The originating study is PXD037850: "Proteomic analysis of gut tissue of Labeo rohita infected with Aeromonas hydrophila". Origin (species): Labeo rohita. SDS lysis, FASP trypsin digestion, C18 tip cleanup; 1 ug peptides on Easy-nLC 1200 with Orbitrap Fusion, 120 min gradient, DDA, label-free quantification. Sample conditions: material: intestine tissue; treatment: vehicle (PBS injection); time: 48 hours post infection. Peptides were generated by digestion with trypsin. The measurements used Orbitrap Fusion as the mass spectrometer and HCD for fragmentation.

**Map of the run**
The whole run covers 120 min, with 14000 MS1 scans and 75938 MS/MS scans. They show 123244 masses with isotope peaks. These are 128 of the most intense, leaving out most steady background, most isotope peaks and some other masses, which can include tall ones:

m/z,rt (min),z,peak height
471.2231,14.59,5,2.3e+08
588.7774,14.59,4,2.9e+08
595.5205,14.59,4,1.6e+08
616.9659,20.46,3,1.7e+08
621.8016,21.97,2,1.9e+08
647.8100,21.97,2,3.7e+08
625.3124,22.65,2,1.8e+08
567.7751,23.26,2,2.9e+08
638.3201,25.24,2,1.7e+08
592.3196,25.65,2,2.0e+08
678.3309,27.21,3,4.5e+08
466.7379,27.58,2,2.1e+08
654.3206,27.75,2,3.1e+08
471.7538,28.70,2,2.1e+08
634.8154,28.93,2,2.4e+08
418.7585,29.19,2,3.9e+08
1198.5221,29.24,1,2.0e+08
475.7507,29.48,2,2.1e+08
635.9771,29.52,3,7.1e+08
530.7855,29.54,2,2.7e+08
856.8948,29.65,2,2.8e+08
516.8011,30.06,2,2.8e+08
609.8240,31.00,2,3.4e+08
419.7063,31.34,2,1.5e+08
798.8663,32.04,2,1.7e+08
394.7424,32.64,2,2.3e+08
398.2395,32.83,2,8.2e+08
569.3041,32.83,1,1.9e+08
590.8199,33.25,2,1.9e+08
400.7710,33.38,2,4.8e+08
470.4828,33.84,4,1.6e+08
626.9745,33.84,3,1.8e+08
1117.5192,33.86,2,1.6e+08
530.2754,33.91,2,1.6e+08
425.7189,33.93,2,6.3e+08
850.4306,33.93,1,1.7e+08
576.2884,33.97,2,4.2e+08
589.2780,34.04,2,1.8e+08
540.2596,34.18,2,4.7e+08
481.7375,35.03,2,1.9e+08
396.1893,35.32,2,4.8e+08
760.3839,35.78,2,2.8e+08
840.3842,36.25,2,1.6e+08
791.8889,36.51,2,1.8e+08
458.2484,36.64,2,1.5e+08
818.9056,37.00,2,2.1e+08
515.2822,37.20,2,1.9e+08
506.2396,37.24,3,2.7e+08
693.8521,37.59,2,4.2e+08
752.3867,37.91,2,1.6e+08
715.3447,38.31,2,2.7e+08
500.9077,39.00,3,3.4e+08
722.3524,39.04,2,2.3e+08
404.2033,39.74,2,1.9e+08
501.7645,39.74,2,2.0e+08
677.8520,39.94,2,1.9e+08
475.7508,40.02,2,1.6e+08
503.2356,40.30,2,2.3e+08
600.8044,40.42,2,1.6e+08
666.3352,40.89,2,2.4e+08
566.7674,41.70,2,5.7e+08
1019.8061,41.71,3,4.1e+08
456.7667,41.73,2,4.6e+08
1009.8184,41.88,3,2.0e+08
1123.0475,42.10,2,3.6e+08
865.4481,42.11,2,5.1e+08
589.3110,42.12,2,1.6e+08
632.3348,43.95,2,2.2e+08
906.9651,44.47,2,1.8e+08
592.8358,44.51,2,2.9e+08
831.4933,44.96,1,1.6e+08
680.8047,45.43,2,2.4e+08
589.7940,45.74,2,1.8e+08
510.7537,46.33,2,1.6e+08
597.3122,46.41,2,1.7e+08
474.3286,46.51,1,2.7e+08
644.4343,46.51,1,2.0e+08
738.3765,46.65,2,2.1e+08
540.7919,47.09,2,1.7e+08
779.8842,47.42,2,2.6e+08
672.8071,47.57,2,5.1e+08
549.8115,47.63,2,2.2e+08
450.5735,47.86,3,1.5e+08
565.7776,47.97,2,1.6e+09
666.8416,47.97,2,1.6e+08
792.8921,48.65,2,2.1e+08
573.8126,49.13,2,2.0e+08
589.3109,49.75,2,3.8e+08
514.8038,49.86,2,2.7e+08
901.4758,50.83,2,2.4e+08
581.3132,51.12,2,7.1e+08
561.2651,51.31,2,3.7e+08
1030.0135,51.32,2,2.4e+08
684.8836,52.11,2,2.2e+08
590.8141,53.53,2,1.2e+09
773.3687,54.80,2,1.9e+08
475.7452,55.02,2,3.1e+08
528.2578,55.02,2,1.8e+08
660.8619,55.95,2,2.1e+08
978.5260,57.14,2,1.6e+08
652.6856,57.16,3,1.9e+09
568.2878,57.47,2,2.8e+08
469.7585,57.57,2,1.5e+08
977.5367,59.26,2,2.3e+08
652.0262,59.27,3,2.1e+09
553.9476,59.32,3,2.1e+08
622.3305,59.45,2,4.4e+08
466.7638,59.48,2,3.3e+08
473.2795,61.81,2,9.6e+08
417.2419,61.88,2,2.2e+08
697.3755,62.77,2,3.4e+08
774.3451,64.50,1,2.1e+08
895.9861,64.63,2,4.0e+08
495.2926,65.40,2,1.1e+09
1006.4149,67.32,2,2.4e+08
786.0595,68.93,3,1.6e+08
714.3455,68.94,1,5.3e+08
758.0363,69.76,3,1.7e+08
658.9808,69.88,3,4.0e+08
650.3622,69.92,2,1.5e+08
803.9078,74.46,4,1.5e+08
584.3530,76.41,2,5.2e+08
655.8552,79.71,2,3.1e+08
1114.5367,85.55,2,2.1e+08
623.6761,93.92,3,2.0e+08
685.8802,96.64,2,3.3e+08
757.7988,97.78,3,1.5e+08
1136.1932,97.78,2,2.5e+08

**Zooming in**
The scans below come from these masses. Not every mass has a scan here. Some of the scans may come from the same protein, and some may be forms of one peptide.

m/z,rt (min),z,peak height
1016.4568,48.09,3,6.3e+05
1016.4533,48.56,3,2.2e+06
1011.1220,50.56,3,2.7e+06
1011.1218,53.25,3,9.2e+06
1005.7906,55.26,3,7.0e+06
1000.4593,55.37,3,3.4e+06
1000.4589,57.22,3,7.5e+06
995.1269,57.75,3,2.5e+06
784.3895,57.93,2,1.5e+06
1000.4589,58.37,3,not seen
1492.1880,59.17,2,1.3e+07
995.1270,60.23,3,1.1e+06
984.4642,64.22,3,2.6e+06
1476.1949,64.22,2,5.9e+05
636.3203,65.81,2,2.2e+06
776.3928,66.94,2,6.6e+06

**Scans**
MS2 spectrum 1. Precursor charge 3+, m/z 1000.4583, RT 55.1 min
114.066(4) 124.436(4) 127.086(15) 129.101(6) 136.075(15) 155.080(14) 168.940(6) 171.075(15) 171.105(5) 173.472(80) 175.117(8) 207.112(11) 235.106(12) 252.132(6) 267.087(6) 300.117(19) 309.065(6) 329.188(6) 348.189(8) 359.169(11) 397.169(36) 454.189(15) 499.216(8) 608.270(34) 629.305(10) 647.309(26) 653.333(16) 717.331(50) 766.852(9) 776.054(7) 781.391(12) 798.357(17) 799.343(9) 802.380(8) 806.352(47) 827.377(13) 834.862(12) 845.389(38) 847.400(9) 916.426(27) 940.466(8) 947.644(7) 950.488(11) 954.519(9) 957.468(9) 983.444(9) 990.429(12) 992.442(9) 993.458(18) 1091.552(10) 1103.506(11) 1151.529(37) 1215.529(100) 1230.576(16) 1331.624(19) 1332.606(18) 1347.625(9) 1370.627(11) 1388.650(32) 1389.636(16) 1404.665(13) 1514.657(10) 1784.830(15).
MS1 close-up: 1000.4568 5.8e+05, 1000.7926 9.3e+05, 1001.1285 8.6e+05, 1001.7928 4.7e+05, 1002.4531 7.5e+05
Proposed peptide: GPPGPPGSPGPQGFTGPP(+15.99)GEP(+15.99)GEAGAP(+15.99)GAM(+15.99)GPR 0.35
Source protein: Collagen alpha-1(I) chain (H4Q32_010349, A0ABQ8MUG8), if the peptide is right
Peaks accounted for:
127.09	a2
155.08	b2
171.08	internal-P(+15.99)G
175.12	y1
252.13	b3
300.12	internal-P(+15.99)GE
329.19	y3
359.17	y7++
397.17	internal-PP(+15.99)GE
608.27	y13++
629.31	b8-H2O
647.31	b8
653.33	y7-CH4SO
717.33	y7
781.39	y9-CH4SO
806.35	y17++
834.86	y18++
845.39	y9
916.43	y10
1151.53	y13-CH4SO
1215.53	y13
1230.58	b14
1331.62	b15
1370.63	b16-H2O
1388.65	b16
1514.66	y16
1784.83	b20

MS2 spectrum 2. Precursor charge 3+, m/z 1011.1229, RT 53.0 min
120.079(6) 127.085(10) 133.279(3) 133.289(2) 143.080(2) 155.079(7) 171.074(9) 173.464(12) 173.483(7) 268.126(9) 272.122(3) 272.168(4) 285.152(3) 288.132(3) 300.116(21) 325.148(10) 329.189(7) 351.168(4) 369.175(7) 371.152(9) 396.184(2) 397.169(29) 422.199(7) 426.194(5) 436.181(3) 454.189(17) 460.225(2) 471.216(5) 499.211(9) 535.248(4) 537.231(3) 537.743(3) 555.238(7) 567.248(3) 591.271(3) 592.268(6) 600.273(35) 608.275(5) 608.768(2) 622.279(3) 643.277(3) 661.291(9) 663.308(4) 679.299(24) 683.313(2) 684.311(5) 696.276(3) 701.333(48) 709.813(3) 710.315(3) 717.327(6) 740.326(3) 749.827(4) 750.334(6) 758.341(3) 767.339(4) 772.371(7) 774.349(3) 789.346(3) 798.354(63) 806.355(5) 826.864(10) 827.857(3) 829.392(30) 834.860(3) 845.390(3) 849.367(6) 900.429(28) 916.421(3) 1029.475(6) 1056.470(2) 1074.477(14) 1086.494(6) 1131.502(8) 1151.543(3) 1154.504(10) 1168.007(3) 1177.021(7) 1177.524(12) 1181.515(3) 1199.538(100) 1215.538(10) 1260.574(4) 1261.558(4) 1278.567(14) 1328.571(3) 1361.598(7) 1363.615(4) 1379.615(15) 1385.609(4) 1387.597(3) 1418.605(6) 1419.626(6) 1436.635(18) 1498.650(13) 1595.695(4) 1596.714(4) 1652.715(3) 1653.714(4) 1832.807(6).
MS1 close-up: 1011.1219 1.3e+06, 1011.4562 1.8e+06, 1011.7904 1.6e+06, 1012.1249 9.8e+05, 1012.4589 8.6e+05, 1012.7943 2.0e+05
Proposed peptide: GPP(+15.99)GPP(+15.99)GSP(+15.99)GPQGFTGPP(+15.99)GEP(+15.99)GEAGAP(+15.99)GAMGPR 0.70
Source protein: Collagen alpha-1(I) chain (H4Q32_010349, A0ABQ8MUG8), if the peptide is right
Peaks accounted for:
120.08	immonium F
127.09	a2
143.08	internal-P(+15.99)G-CO
155.08	b2
171.07	internal-P(+15.99)G
268.13	b3
272.17	y2
300.12	internal-P(+15.99)GE
325.15	b4
329.19	y3
351.17	y7++
369.18	internal-TGPP(+15.99)
371.15	internal-P(+15.99)GSP(+15.99)
396.18	internal-P(+15.99)GPQ
397.17	internal-PP(+15.99)GE
422.20	b5
460.23	y4
499.21	internal-P(+15.99)GEAGA
535.25	b6
591.27	y13-H2O++
592.27	b7
600.27	y13++
661.29	b8-H2O
679.30	b8
684.31	y7-NH3
701.33	y7
749.83	y16++
750.33	y16++ iso1
772.37	y8
789.35	y17-H2O++
798.35	y17++
826.86	y18++
829.39	y9
849.37	b10
900.43	y10
1029.48	y11
1056.47	b12-H2O
1074.48	b12
1086.49	y12
1131.50	b13
1168.01	y25-H2O++
1177.02	y25++
1177.52	y25++ iso1
1199.54	y13
1278.57	b14
1328.57	y14
1361.60	b15-H2O
1379.62	b15
1385.61	y15
1436.64	b16
1498.65	y16
1595.70	y17
1652.72	y18
1653.71	y18 iso1
1832.81	b20

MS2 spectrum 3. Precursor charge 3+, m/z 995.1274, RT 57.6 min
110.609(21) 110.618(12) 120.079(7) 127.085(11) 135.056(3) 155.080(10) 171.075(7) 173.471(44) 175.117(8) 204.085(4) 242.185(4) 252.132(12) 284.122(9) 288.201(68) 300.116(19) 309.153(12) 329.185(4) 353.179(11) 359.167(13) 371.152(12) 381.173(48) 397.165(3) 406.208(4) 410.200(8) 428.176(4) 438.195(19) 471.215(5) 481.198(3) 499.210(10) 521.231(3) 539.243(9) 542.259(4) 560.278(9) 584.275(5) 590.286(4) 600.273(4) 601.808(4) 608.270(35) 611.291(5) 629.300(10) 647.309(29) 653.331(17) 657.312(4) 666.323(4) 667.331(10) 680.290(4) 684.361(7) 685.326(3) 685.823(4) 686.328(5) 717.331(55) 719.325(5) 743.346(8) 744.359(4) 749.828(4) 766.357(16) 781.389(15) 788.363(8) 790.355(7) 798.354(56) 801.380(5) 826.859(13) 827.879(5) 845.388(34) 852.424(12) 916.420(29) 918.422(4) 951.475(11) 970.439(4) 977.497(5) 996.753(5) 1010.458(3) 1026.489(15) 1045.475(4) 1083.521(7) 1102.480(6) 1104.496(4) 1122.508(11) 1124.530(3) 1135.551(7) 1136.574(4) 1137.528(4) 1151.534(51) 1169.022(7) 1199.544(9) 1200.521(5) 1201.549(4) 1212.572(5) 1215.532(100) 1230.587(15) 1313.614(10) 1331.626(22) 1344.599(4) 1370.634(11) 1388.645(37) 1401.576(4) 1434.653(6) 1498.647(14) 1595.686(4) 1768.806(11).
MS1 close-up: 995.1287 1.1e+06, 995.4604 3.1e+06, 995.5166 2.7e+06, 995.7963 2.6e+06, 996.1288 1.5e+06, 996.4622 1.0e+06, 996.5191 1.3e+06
Proposed peptide: GPPGPPGSPGPQGFTGPPGEP(+15.99)GEAGAP(+15.99)GAM(+15.99)GPR 0.70
Source protein: Collagen alpha-1(I) chain (H4Q32_010349, A0ABQ8MUG8), if the peptide is right
Peaks accounted for:
120.08	immonium F
127.09	a2
155.08	b2
171.08	internal-P(+15.99)G
175.12	y1
252.13	b3
284.12	internal-PGE
300.12	internal-GEP(+15.99)
309.15	b4
329.19	y3
353.18	internal-TGPP
359.17	y7++
371.15	internal-P(+15.99)GEA
381.17	internal-PPGE
406.21	b5
428.18	internal-P(+15.99)GEAG
499.21	internal-P(+15.99)GEAGA
542.26	b7-H2O
560.28	b7
584.28	internal-PGPQGF
608.27	y13++
629.30	b8-H2O
647.31	b8
653.33	y7-CH4SO
717.33	y7
744.36	b9
749.83	y16++
766.36	y17-CH4SO++
781.39	y9-CH4SO
788.36	y8
798.35	y17++
801.38	b10
826.86	y18++
845.39	y9
852.42	y10-CH4SO
916.42	y10
970.44	y21-H2O++
1026.49	b12
1045.48	y11
1083.52	b13
1102.48	y12
1151.53	y13-CH4SO
1169.02	y25++
1212.57	b14-H2O
1215.53	y13
1230.59	b14
1313.61	b15-H2O
1331.63	b15
1370.63	b16-H2O
1388.65	b16
1401.58	y15
1434.65	y16-CH4SO
1498.65	y16
1595.69	y17
1768.81	b20

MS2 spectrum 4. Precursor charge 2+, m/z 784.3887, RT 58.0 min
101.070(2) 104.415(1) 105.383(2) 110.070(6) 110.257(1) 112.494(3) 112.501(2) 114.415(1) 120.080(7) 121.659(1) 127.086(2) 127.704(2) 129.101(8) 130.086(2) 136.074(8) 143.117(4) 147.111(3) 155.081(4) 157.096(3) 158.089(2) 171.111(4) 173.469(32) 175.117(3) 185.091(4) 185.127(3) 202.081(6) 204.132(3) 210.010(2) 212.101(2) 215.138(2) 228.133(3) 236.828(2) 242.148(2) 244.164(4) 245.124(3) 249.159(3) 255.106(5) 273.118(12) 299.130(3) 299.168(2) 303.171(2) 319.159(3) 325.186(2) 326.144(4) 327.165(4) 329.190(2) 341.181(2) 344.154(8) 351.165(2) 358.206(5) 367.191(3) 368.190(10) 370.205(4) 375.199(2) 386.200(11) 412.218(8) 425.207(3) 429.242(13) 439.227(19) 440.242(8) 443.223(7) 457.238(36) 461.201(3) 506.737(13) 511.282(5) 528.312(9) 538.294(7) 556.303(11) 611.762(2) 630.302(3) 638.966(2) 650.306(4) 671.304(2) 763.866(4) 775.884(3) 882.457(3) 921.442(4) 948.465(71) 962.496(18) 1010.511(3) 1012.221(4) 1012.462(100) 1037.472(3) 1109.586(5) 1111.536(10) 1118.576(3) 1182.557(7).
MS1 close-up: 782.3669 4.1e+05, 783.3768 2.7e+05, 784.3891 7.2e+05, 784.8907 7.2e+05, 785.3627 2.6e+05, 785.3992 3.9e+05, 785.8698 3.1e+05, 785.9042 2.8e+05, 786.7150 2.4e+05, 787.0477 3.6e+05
Proposed peptide: SGGALAVPGPMGPM(+15.99)GPR 0.90 or SGGALAVPGPM(+15.99)GPMGPR 0.05
These differ only in where the modification sits.
Source protein: Collagen alpha-1(I) chain (H4Q32_010349, A0ABQ8MUG8)
Peaks accounted for under the best match:
127.09	internal-PG-CO
143.12	internal-AV-CO
155.08	internal-PG
158.09	y1-NH3
171.11	internal-AV
175.12	y1
185.13	internal-AL
202.08	b3
242.15	internal-GAL
245.12	a4
255.11	b4-H2O
273.12	b4
299.17	internal-GGAL
325.19	internal-AVPG
329.19	y3
358.21	a5
368.19	b5-H2O
386.20	b5
429.24	a6
439.23	b6-H2O
457.24	b6
506.74	y10++
528.31	a7
538.29	b7-H2O
556.30	b7
630.30	y6
948.47	y10-CH4SO
1012.46	y10
1111.54	y11
1118.58	y12-CH4SO
1182.56	y12

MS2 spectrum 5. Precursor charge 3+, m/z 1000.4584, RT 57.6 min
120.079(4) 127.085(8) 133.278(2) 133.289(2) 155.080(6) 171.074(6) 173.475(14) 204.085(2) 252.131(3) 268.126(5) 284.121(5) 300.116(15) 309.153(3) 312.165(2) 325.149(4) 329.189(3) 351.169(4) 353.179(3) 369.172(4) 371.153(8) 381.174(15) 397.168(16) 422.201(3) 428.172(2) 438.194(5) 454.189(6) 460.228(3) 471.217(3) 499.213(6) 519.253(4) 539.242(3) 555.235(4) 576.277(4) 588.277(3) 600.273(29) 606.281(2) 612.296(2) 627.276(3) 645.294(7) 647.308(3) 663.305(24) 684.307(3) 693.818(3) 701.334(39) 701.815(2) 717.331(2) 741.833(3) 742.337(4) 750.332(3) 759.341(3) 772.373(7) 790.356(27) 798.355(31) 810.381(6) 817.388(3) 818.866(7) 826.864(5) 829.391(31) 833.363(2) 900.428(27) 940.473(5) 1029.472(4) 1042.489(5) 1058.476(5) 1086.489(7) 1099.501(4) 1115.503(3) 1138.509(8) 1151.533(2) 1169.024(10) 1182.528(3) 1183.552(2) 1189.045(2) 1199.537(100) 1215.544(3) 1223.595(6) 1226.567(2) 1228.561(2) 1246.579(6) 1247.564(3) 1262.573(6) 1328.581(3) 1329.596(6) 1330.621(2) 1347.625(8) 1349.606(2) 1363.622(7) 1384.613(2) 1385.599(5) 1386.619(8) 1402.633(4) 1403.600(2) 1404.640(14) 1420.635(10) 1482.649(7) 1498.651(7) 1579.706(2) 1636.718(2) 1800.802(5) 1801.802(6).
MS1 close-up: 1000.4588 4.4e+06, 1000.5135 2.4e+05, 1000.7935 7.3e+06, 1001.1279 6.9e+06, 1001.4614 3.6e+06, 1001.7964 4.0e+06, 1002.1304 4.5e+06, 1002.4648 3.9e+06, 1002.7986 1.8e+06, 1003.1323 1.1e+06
Proposed peptide: GPP(+15.99)GPPGSPGP(+15.99)QGFTGPPGEP(+15.99)GEAGAP(+15.99)GAMGPR 0.40 or GPPGP(+15.99)PGSP(+15.99)GPQGFTGPPGEP(+15.99)GEAGAP(+15.99)GAMGPR 0.20
These differ only in where the modification sits.
Source protein: Collagen alpha-1(I) chain (H4Q32_010349, A0ABQ8MUG8), if the peptide is right
Peaks accounted for under the best match:
120.08	immonium F
127.09	a2
155.08	b2
171.07	internal-P(+15.99)G
252.13	internal-GPP
268.13	b3
284.12	internal-PGE
300.12	internal-GEP(+15.99)
309.15	internal-GPPG
312.17	y3-NH3
325.15	b4
329.19	y3
351.17	y7++
353.18	internal-TGPP
371.15	internal-P(+15.99)GEA
381.17	internal-PPGE
397.17	internal-PGEP(+15.99)
422.20	b5
428.17	internal-P(+15.99)GEAG
454.19	internal-PGEP(+15.99)G
460.23	y4
499.21	internal-P(+15.99)GEAGA
519.25	b6
576.28	b7
600.27	y13++
645.29	b8-H2O
663.31	b8
684.31	y7-NH3
701.33	y7
741.83	y16++
742.34	b9-H2O
772.37	y8
790.36	y17++
817.39	b10
818.87	y18++
829.39	y9
900.43	y10
1029.47	y11
1058.48	b12
1086.49	y12
1115.50	b13
1169.02	y25++
1199.54	y13
1262.57	b14
1328.58	y14
1329.60	y29-NH3++
1363.62	b15
1385.60	y15
1402.63	b16-H2O
1403.60	b16-NH3
1420.64	b16
1482.65	y16
1579.71	y17
1636.72	y18
1800.80	b20
1801.80	b20 iso1

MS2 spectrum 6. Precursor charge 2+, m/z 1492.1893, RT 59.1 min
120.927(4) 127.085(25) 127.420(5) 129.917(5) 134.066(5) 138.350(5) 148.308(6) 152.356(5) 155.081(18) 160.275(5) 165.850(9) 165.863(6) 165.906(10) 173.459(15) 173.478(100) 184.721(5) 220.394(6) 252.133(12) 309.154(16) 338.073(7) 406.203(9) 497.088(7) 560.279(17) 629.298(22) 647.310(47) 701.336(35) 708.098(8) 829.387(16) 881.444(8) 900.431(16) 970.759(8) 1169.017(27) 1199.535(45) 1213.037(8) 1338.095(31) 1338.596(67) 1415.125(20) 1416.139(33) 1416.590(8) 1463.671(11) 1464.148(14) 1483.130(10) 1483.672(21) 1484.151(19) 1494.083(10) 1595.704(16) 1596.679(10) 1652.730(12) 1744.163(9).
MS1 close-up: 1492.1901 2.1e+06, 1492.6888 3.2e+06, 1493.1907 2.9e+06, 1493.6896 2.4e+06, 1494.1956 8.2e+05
Proposed peptide: GPPGPPGSPGPQGFTGPP(+15.99)GEP(+15.99)GEAGAPGAM(+15.99)GPR 0.25 or GPPGPPGSPGPQGFTGP(+15.99)PGEP(+15.99)GEAGAP(+15.99)GAMGPR 0.10
These differ only in where the modification sits.
Source protein: Collagen alpha-1(I) chain (H4Q32_010349, A0ABQ8MUG8), if the peptide is right
Peaks accounted for under the best match:
127.09	a2
155.08	b2
252.13	b3
309.15	b4
406.20	b5
560.28	b7
629.30	b8-H2O
647.31	b8
701.34	y7
829.39	y9
900.43	y10
1169.02	y25++
1199.54	y13
1338.10	y29++
1338.60	y29++ iso1
1415.13	y31++
1463.67	y32++
1483.67	precursor-NH3++
1595.70	y17
1652.73	y18

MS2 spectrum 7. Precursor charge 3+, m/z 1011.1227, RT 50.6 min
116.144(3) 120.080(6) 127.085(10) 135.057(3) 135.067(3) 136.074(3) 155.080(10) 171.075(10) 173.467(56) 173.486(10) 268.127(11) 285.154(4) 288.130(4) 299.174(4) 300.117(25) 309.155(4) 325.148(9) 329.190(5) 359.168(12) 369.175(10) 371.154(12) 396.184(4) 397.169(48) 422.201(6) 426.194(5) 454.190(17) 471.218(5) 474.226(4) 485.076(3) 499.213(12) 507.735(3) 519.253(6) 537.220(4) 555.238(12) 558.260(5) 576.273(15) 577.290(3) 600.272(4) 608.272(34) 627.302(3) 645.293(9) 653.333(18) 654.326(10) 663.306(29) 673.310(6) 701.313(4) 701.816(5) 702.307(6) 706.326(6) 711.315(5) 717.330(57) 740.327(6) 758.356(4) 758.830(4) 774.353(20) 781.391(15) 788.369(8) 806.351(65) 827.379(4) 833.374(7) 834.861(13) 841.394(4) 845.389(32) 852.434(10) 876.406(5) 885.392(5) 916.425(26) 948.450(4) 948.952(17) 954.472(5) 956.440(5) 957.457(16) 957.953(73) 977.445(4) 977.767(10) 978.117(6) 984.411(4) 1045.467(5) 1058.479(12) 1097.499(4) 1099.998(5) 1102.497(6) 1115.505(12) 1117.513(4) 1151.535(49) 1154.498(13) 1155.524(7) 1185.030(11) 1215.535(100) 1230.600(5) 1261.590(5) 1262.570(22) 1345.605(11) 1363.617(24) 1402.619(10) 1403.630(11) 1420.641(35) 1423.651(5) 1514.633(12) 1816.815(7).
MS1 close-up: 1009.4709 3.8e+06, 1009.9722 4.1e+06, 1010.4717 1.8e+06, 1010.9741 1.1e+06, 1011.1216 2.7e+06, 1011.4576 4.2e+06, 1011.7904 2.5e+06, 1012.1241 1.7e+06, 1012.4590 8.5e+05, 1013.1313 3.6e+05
Proposed peptide: GPP(+15.99)GPPGSP(+15.99)GPQGFTGPP(+15.99)GEP(+15.99)GEAGAP(+15.99)GAM(+15.99)GPR 0.65
Source protein: Collagen alpha-1(I) chain (H4Q32_010349, A0ABQ8MUG8), if the peptide is right
Peaks accounted for:
120.08	immonium F
127.09	a2
155.08	b2
171.08	internal-P(+15.99)G
268.13	b3
300.12	internal-P(+15.99)GE
309.16	internal-GPPG
325.15	b4
329.19	y3
359.17	y7++
369.18	internal-TGPP(+15.99)
371.15	internal-P(+15.99)GEA
396.18	internal-P(+15.99)GPQ
397.17	internal-PP(+15.99)GE
422.20	b5
499.21	internal-P(+15.99)GEAGA
519.25	b6
558.26	b7-H2O
576.27	b7
600.27	internal-P(+15.99)GPQGF
608.27	y13++
645.29	b8-H2O
653.33	y7-CH4SO
663.31	b8
717.33	y7
774.35	y17-CH4SO++
781.39	y9-CH4SO
788.37	y8
806.35	y17++
833.37	b10
834.86	y18++
845.39	y9
885.39	y19++
916.43	y10
1045.47	y11
1058.48	b12
1097.50	b13-H2O
1102.50	y12
1115.51	b13
1151.54	y13-CH4SO
1185.03	y25++
1215.54	y13
1262.57	b14
1345.61	b15-H2O
1363.62	b15
1402.62	b16-H2O
1403.63	b16-H2O iso1
1420.64	b16
1514.63	y16
1816.82	b20

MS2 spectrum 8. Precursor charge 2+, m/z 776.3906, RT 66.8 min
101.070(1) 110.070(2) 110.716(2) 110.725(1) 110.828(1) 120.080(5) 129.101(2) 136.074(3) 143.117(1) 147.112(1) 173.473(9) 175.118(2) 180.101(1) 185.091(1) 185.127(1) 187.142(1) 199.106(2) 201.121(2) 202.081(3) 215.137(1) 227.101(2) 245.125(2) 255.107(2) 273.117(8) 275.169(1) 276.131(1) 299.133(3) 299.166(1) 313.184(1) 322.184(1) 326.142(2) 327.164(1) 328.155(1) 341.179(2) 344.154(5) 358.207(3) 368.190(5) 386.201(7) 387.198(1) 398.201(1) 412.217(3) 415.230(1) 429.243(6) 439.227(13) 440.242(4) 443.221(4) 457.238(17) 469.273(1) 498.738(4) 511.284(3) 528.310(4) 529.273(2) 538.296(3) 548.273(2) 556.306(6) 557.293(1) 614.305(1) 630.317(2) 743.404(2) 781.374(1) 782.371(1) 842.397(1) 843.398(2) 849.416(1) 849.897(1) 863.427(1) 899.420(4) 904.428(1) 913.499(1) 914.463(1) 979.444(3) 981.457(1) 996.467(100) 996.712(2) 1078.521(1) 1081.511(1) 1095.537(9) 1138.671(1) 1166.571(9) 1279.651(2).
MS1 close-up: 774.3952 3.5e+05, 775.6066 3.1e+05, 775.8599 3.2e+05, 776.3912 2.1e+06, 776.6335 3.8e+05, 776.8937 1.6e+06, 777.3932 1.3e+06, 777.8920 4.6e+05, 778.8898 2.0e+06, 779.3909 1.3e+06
Compared with scan 4, the neutral mass is about 16.00 Da lighter. Shared peaks include scan 4's b3, b4, b5, b6, b7 and y1. Moved by the same mass, divided by the ion's charge: that scan's y6 to 614.31, y10 to 996.47, y10++ to 498.74, y11 to 1095.54, y12 to 1166.57.
Proposed peptide: SGGALAVPGPMGPMGPR 0.99
Source protein: Collagen alpha-1(I) chain (H4Q32_010349, A0ABQ8MUG8)
Peaks accounted for:
175.12	y1
185.13	internal-AL
202.08	b3
245.13	a4
255.11	b4-H2O
273.12	b4
313.18	internal-GALA
358.21	a5
368.19	b5-H2O
386.20	b5
429.24	a6
439.23	b6-H2O
457.24	b6
498.74	y10++
528.31	a7
538.30	b7-H2O
548.27	y11++
556.31	b7
614.31	y6
842.40	y8
899.42	y9
979.44	y10-NH3
996.47	y10
1078.52	y11-NH3
1095.54	y11
1166.57	y12
1279.65	y13

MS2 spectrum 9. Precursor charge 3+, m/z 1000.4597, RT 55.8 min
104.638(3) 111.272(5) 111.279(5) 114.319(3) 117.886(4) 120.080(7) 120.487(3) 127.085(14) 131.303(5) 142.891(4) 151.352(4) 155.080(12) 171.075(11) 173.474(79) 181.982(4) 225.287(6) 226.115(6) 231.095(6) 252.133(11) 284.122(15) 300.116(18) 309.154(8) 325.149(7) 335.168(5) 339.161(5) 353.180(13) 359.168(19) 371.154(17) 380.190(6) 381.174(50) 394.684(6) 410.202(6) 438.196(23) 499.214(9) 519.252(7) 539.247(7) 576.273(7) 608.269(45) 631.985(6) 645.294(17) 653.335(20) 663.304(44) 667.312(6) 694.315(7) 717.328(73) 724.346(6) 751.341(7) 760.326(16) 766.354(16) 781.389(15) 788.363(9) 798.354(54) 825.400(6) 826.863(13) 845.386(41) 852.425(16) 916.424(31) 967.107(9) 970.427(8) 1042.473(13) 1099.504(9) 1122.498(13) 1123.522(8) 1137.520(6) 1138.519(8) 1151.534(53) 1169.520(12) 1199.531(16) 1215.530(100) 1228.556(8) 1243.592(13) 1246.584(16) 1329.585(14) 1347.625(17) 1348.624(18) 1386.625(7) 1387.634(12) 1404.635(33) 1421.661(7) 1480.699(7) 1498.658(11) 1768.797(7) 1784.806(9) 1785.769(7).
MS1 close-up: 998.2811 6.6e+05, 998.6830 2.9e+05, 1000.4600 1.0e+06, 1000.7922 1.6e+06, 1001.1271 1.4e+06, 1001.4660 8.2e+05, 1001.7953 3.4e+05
Proposed peptide: GPPGPP(+15.99)GSPGPQGFTGPPGEP(+15.99)GEAGAP(+15.99)GAM(+15.99)GPR 0.50 or GPP(+15.99)GPPGSPGPQGFTGPPGEP(+15.99)GEAGAP(+15.99)GAM(+15.99)GPR 0.15
These differ only in where the modification sits.
Source protein: Collagen alpha-1(I) chain (H4Q32_010349, A0ABQ8MUG8), if the peptide is right
Peaks accounted for under the best match:
120.08	immonium F
127.09	a2
155.08	b2
171.08	internal-P(+15.99)G
226.12	internal-PQ
252.13	b3
284.12	internal-PGE
300.12	internal-GEP(+15.99)
309.15	b4
325.15	internal-GPP(+15.99)G
339.16	internal-SPGP
353.18	internal-TGPP
359.17	y7++
371.15	internal-P(+15.99)GEA
380.19	internal-PGPQ
381.17	internal-PPGE
394.68	y8++
499.21	internal-P(+15.99)GEAGA
519.25	b6
576.27	b7
608.27	y13++
645.29	b8-H2O
653.34	y7-CH4SO
663.30	b8
717.33	y7
766.35	y17-CH4SO++
781.39	y9-CH4SO
788.36	y8
798.35	y17++
826.86	y18++
845.39	y9
852.43	y10-CH4SO
916.42	y10
970.43	y21-H2O++
1042.47	b12
1099.50	b13
1151.53	y13-CH4SO
1215.53	y13
1228.56	b14-H2O
1246.58	b14
1347.63	b15
1348.62	b15 iso1
1386.63	b16-H2O
1404.64	b16
1498.66	y16
1784.81	b20

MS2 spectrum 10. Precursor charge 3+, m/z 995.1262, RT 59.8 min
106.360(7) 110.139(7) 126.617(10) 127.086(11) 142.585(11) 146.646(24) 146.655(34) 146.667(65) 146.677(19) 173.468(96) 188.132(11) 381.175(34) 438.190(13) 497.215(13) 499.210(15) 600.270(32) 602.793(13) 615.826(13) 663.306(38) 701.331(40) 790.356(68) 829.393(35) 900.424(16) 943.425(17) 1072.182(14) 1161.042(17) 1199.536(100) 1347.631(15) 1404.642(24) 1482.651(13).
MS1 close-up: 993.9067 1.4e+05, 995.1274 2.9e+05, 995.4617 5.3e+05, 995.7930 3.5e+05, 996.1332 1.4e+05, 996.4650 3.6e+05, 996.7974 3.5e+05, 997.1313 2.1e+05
Proposed peptide: GPP(+15.99)GPPGSPGPQGFTGPPGEP(+15.99)GEAGAPGAM(+15.99)GPR 0.15 or GPPGPP(+15.99)GSPGPQGFTGPPGEP(+15.99)GEAGAPGAM(+15.99)GPR 0.15 or GP(+15.99)PGPPGSPGPQGFTGPPGEP(+15.99)GEAGAP(+15.99)GAMGPR 0.05
These differ only in where the modification sits.
Source protein: Collagen alpha-1(I) chain (H4Q32_010349, A0ABQ8MUG8), if the peptide is right
Peaks accounted for under the best match:
127.09	a2
381.18	internal-PPGE
499.21	internal-P(+15.99)GEAGA
600.27	y13++
663.31	b8
701.33	y7
790.36	y17++
829.39	y9
900.42	y10
1161.04	y25++
1199.54	y13
1347.63	b15
1404.64	b16
1482.65	y16

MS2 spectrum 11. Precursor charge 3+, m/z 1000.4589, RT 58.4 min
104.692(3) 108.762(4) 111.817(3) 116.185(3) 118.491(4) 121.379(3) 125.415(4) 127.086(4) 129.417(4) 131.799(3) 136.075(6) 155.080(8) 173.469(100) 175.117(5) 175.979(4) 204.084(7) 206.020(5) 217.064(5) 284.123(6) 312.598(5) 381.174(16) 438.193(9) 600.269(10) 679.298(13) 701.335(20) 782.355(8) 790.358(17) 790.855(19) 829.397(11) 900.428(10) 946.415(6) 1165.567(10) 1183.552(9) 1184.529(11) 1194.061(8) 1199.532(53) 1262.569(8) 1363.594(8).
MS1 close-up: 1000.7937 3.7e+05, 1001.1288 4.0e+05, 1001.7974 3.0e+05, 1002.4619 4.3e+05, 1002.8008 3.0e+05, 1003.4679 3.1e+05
Proposed peptide: GPP(+15.99)GP(+15.99)PGSPGPQGFTGPPGEP(+15.99)GEAGAP(+15.99)GAMGPR 0.20 or GPP(+15.99)GPP(+15.99)GSPGPQGFTGPPGEP(+15.99)GEAGAPGAM(+15.99)GPR 0.10
These differ only in where the modification sits.
Source protein: Collagen alpha-1(I) chain (H4Q32_010349, A0ABQ8MUG8), if the peptide is right
Peaks accounted for under the best match:
127.09	a2
155.08	b2
175.12	y1
284.12	internal-P(+15.99)GP(+15.99)
381.17	internal-PP(+15.99)GP(+15.99)
438.19	b5
600.27	y13++
679.30	b8
701.34	y7
790.36	y17++
790.86	y17++ iso1
829.40	y9
900.43	y10
1199.53	y13
1262.57	b14

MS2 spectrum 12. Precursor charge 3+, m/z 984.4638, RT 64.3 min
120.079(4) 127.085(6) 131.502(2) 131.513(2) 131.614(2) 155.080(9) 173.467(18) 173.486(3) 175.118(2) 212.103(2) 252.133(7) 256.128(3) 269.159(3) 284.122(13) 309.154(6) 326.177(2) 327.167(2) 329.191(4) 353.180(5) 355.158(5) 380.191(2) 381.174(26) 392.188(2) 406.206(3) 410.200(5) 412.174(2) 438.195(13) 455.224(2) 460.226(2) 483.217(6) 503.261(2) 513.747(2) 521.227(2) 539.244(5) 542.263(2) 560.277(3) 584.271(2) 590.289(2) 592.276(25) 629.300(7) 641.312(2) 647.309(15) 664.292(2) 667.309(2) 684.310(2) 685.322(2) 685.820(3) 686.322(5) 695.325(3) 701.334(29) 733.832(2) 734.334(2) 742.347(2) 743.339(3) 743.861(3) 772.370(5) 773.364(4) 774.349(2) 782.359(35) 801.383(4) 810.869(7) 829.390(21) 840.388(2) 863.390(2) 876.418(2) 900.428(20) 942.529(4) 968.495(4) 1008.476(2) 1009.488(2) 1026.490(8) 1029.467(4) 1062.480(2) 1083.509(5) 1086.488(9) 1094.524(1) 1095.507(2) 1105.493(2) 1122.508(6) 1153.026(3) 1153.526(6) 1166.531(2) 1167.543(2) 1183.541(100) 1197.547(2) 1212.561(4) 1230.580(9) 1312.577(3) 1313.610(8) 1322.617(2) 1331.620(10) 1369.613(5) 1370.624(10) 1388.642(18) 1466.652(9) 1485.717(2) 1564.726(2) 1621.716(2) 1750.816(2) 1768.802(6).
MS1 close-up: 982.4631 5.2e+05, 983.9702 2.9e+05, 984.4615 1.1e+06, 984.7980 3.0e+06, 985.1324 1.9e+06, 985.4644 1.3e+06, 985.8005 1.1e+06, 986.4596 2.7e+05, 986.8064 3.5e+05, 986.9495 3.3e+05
Proposed peptide: GPPGPPGSPGPQGFTGPPGEPGEAGAPGAM(+15.99)GPR 0.95
Source protein: Collagen alpha-1(I) chain (H4Q32_010349, A0ABQ8MUG8)
Peaks accounted for:
120.08	immonium F
127.09	a2
155.08	b2
175.12	y1
252.13	b3
256.13	internal-TGP
284.12	internal-PGE
309.15	b4
329.19	y3
353.18	internal-TGPP
355.16	internal-PGEA
380.19	internal-PGPQ
381.17	internal-PPGE
406.21	b5
438.20	internal-PGEPG
483.22	internal-PGEAGA
503.26	b6
542.26	b7-H2O
560.28	b7
592.28	y13++
629.30	b8-H2O
647.31	b8
684.31	y7-NH3
701.33	y7
733.83	y16++
734.33	y16++ iso1
772.37	y8
782.36	y17++
801.38	b10
810.87	y18++
829.39	y9
900.43	y10
1008.48	b12-H2O
1026.49	b12
1029.47	y11
1083.51	b13
1086.49	y12
1095.51	y24-H2O++
1153.03	y25++
1153.53	y25++ iso1
1183.54	y13
1212.56	b14-H2O
1230.58	b14
1312.58	y14
1313.61	b15-H2O
1331.62	b15
1369.61	y15
1370.62	b16-H2O
1388.64	b16
1466.65	y16
1564.73	b18-H2O
1750.82	b20-H2O
1768.80	b20

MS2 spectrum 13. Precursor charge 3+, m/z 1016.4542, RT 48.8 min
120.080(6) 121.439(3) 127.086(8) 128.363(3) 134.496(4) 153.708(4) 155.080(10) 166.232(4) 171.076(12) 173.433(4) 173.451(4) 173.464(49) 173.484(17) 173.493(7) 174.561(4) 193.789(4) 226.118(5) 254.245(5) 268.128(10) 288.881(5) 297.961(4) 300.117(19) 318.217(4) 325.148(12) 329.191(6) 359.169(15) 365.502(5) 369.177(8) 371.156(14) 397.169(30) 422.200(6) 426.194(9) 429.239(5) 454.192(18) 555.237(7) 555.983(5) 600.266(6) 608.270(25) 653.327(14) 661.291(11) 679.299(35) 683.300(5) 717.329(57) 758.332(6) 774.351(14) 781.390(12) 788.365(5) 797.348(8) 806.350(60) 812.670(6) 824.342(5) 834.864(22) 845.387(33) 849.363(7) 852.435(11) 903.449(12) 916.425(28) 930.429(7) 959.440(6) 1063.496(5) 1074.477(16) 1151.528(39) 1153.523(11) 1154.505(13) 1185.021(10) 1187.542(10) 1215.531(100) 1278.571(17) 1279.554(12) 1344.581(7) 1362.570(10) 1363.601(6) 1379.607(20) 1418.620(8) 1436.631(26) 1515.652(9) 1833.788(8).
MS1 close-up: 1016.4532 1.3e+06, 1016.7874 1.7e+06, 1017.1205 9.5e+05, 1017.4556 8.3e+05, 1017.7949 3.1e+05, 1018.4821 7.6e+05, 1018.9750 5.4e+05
Proposed peptide: GP(+15.99)PGPP(+15.99)GSP(+15.99)GPQGFTGP(+15.99)PGEP(+15.99)GEAGAP(+15.99)GAM(+15.99)GPR 0.70
Source protein: Collagen alpha-1(I) chain (H4Q32_010349, A0ABQ8MUG8), if the peptide is right
Peaks accounted for:
120.08	immonium F
127.09	internal-PG-CO
155.08	internal-PG
171.08	b2
226.12	internal-PQ
268.13	b3
300.12	internal-GEP(+15.99)
325.15	b4
329.19	y3
359.17	y7++
369.18	internal-TGP(+15.99)P
371.16	internal-P(+15.99)GSP(+15.99)
397.17	internal-P(+15.99)PGE
422.20	b5
454.19	internal-PGEP(+15.99)G
608.27	y13++
653.33	y7-CH4SO
661.29	b8-H2O
679.30	b8
717.33	y7
774.35	y17-CH4SO++
781.39	y9-CH4SO
788.37	y8
797.35	y17-H2O++
806.35	y17++
834.86	y18++
845.39	y9
849.36	b10
916.43	y10
1074.48	b12
1151.53	y13-CH4SO
1185.02	y25++
1215.53	y13
1278.57	b14
1344.58	y14
1362.57	b15-NH3
1379.61	b15
1418.62	b16-H2O
1436.63	b16

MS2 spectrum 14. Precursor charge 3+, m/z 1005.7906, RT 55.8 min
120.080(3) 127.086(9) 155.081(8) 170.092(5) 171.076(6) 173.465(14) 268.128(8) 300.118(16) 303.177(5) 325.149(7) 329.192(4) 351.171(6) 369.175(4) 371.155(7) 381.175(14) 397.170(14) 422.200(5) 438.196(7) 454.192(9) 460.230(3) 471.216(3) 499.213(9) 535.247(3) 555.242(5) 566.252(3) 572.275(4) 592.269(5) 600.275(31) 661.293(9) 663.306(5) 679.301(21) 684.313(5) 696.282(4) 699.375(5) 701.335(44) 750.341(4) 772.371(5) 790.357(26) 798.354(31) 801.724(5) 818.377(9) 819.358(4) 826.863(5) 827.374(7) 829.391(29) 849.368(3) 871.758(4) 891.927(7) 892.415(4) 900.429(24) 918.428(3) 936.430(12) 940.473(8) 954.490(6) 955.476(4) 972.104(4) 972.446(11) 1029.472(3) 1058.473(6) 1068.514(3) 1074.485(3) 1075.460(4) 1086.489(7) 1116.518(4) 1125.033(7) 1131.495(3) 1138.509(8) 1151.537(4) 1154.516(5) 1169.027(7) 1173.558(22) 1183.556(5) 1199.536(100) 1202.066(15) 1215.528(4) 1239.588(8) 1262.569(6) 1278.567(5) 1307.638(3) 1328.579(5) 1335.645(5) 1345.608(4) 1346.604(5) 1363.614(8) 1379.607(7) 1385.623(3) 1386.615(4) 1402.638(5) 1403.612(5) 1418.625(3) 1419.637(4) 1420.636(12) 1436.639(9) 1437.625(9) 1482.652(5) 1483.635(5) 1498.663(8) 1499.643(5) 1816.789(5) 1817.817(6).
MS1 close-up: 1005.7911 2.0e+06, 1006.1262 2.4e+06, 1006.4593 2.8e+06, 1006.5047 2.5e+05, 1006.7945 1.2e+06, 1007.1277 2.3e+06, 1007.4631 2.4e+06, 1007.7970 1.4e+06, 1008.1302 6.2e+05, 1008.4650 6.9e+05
Relative to scan 12, this peptide measures about 63.98 Da heavier. Shared peaks include scan 12's b2, y3, y7, y8, y9, y10, y11 and y12.
Proposed peptide: GPP(+15.99)GPP(+15.99)GSPGPQGFTGPP(+15.99)GEP(+15.99)GEAGAP(+15.99)GAMGPR 0.65
Source protein: Collagen alpha-1(I) chain (H4Q32_010349, A0ABQ8MUG8), if the peptide is right
Peaks accounted for:
120.08	immonium F
127.09	a2
155.08	b2
171.08	internal-P(+15.99)G
268.13	b3
300.12	internal-P(+15.99)GE
325.15	b4
329.19	y3
351.17	y7++
369.18	internal-TGPP(+15.99)
371.16	internal-P(+15.99)GEA
381.18	internal-P(+15.99)GPP(+15.99)
397.17	internal-PP(+15.99)GE
422.20	b5
438.20	internal-P(+15.99)GPP(+15.99)G
460.23	y4
499.21	internal-P(+15.99)GEAGA
535.25	b6
592.27	b7
600.28	y13++
661.29	b8-H2O
679.30	b8
684.31	y7-NH3
701.34	y7
772.37	y8
798.35	y17++
826.86	y18++
829.39	y9
900.43	y10
1029.47	y11
1058.47	b12
1086.49	y12
1169.03	y25++
1199.54	y13
1262.57	b14
1328.58	y14
1345.61	b15-H2O
1346.60	b15-NH3
1363.61	b15
1402.64	b16-H2O
1403.61	b16-NH3
1420.64	b16
1498.66	y16
1816.79	b20

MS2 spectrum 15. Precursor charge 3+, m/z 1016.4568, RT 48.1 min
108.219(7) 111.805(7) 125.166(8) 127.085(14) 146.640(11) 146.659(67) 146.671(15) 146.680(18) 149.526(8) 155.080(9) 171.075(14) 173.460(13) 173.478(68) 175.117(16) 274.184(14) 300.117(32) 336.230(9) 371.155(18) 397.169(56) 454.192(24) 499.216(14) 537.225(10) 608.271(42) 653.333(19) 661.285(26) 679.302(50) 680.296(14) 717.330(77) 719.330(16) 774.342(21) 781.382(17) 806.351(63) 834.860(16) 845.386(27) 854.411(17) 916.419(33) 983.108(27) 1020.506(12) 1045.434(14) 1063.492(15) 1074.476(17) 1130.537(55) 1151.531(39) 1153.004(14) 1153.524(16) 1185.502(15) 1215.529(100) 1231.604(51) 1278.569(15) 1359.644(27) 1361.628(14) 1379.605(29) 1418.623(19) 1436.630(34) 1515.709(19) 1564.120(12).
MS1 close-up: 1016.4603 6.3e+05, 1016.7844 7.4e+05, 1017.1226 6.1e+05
Proposed peptide: GPP(+15.99)GP(+15.99)PGSP(+15.99)GPQGFTGP(+15.99)PGEP(+15.99)GEAGAPGAM(+15.99)GP(+15.99)R 0.20 or GP(+15.99)P(+15.99)GPPGSP(+15.99)GPQGFTGP(+15.99)PGEP(+15.99)GEAGAPGAM(+15.99)GP(+15.99)R 0.15
These differ only in where the modification sits.
Source protein: Collagen alpha-1(I) chain (H4Q32_010349, A0ABQ8MUG8), if the peptide is right
Peaks accounted for under the best match:
127.09	a2
155.08	b2
171.08	internal-P(+15.99)G
175.12	y1
300.12	internal-GEP(+15.99)
371.16	internal-P(+15.99)GEA
397.17	internal-P(+15.99)PGE
454.19	internal-PGEP(+15.99)G
608.27	y13++
653.33	y7-CH4SO
661.29	b8-H2O
679.30	b8
717.33	y7
774.34	b9-H2O
806.35	y17++
834.86	y18++
845.39	y9
916.42	y10
1074.48	b12
1151.53	y13-CH4SO
1215.53	y13
1278.57	b14
1379.61	b15
1418.62	b16-H2O
1436.63	b16

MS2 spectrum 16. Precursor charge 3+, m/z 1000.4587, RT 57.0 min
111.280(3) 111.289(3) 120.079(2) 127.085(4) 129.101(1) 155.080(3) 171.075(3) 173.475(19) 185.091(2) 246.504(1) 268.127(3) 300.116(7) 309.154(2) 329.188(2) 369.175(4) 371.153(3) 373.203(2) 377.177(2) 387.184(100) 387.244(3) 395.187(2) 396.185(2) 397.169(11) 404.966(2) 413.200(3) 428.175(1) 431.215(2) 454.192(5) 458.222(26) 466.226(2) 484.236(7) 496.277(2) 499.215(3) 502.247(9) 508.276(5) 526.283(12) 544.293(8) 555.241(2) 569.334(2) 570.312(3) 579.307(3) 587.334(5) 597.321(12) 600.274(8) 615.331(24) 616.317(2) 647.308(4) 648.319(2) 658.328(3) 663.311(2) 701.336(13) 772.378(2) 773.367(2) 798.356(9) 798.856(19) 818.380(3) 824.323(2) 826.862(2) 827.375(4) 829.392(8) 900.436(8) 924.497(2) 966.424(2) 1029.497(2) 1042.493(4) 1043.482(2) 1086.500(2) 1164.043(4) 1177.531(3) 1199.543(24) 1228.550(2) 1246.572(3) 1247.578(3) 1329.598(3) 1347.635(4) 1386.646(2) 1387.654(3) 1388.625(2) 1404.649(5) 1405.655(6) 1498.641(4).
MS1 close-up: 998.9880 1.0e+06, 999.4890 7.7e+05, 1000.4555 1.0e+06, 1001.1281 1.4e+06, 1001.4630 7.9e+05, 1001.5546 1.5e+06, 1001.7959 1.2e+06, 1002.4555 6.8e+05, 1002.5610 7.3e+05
Proposed peptide: GPPGPPGSP(+15.99)GPQGFTGPP(+15.99)GEP(+15.99)GEAGAP(+15.99)GAMGPR 0.50 or GPPGPPGSP(+15.99)GPQGFTGPP(+15.99)GEP(+15.99)GEAGAPGAM(+15.99)GPR 0.15 or GPPGPP(+15.99)GSPGPQGFTGPP(+15.99)GEP(+15.99)GEAGAPGAM(+15.99)GPR 0.05
These differ only in where the modification sits.
Source protein: Collagen alpha-1(I) chain (H4Q32_010349, A0ABQ8MUG8), if the peptide is right
Peaks accounted for under the best match:
120.08	immonium F
127.09	a2
155.08	b2
268.13	internal-P(+15.99)GP
300.12	internal-P(+15.99)GE
309.15	b4
329.19	y3
369.18	internal-TGPP(+15.99)
371.15	internal-P(+15.99)GEA
396.19	internal-P(+15.99)GPQ
397.17	internal-PP(+15.99)GE
428.18	internal-P(+15.99)GEAG
499.22	internal-P(+15.99)GEAGA
600.27	y13++
647.31	b8
701.34	y7
772.38	y8
798.36	y17++
826.86	y18++
829.39	y9
900.44	y10
1029.50	y11
1042.49	b12
1043.48	y22++
1086.50	y12
1199.54	y13
1228.55	b14-H2O
1246.57	b14
1247.58	b14 iso1
1329.60	b15-H2O
1347.64	b15
1386.65	b16-H2O
1387.65	b16-NH3
1404.65	b16
1405.66	b16 iso1
1498.64	y16

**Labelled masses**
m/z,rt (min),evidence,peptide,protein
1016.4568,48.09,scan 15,GPP(+15.99)GP(+15.99)PGSP(+15.99)GPQGFTGP(+15.99)PGEP(+15.99)GEAGAPGAM(+15.99)GP(+15.99)R (only a guess),"Collagen alpha-1(I) chain (A0ABQ8MUG8), if the peptide is right"
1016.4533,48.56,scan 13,GP(+15.99)PGPP(+15.99)GSP(+15.99)GPQGFTGP(+15.99)PGEP(+15.99)GEAGAP(+15.99)GAM(+15.99)GPR (uncertain),"Collagen alpha-1(I) chain (A0ABQ8MUG8), if the peptide is right"
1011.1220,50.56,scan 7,GPP(+15.99)GPPGSP(+15.99)GPQGFTGPP(+15.99)GEP(+15.99)GEAGAP(+15.99)GAM(+15.99)GPR (uncertain),"Collagen alpha-1(I) chain (A0ABQ8MUG8), if the peptide is right"
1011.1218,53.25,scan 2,GPP(+15.99)GPP(+15.99)GSP(+15.99)GPQGFTGPP(+15.99)GEP(+15.99)GEAGAP(+15.99)GAMGPR (uncertain),"Collagen alpha-1(I) chain (A0ABQ8MUG8), if the peptide is right"
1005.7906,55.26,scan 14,GPP(+15.99)GPP(+15.99)GSPGPQGFTGPP(+15.99)GEP(+15.99)GEAGAP(+15.99)GAMGPR (uncertain),"Collagen alpha-1(I) chain (A0ABQ8MUG8), if the peptide is right"
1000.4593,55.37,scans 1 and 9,GPPGPP(+15.99)GSPGPQGFTGPPGEP(+15.99)GEAGAP(+15.99)GAM(+15.99)GPR (uncertain),"Collagen alpha-1(I) chain (A0ABQ8MUG8), if the peptide is right"
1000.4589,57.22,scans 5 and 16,GPPGPPGSP(+15.99)GPQGFTGPP(+15.99)GEP(+15.99)GEAGAP(+15.99)GAMGPR (only a guess),"Collagen alpha-1(I) chain (A0ABQ8MUG8), if the peptide is right"
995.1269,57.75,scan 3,GPPGPPGSPGPQGFTGPPGEP(+15.99)GEAGAP(+15.99)GAM(+15.99)GPR (uncertain),"Collagen alpha-1(I) chain (A0ABQ8MUG8), if the peptide is right"
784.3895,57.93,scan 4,SGGALAVPGPMGPM(+15.99)GPR (site uncertain),Collagen alpha-1(I) chain (A0ABQ8MUG8)
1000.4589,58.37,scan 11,GPP(+15.99)GP(+15.99)PGSPGPQGFTGPPGEP(+15.99)GEAGAP(+15.99)GAMGPR (only a guess),"Collagen alpha-1(I) chain (A0ABQ8MUG8), if the peptide is right"
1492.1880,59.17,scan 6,GPPGPPGSPGPQGFTGPP(+15.99)GEP(+15.99)GEAGAPGAM(+15.99)GPR (only a guess),"Collagen alpha-1(I) chain (A0ABQ8MUG8), if the peptide is right"
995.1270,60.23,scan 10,GPP(+15.99)GPPGSPGPQGFTGPPGEP(+15.99)GEAGAPGAM(+15.99)GPR (only a guess),"Collagen alpha-1(I) chain (A0ABQ8MUG8), if the peptide is right"
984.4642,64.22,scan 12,GPPGPPGSPGPQGFTGPPGEPGEAGAPGAM(+15.99)GPR,Collagen alpha-1(I) chain (A0ABQ8MUG8)
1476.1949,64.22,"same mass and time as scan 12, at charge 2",GPPGPPGSPGPQGFTGPPGEPGEAGAPGAM(+15.99)GPR,Collagen alpha-1(I) chain (A0ABQ8MUG8)
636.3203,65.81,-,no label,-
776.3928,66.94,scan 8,SGGALAVPGPMGPMGPR,Collagen alpha-1(I) chain (A0ABQ8MUG8)

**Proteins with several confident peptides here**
- Scans 4, 8 and 12: 2 peptides of Collagen alpha-1(I) chain (H4Q32_010349, A0ABQ8MUG8). These scans cover residues 156-205 of its 1462 residues. Scans 1, 2, 3, 5, 6, 7, 9, 10, 11, 13, 14, 15 and 16 may belong here too.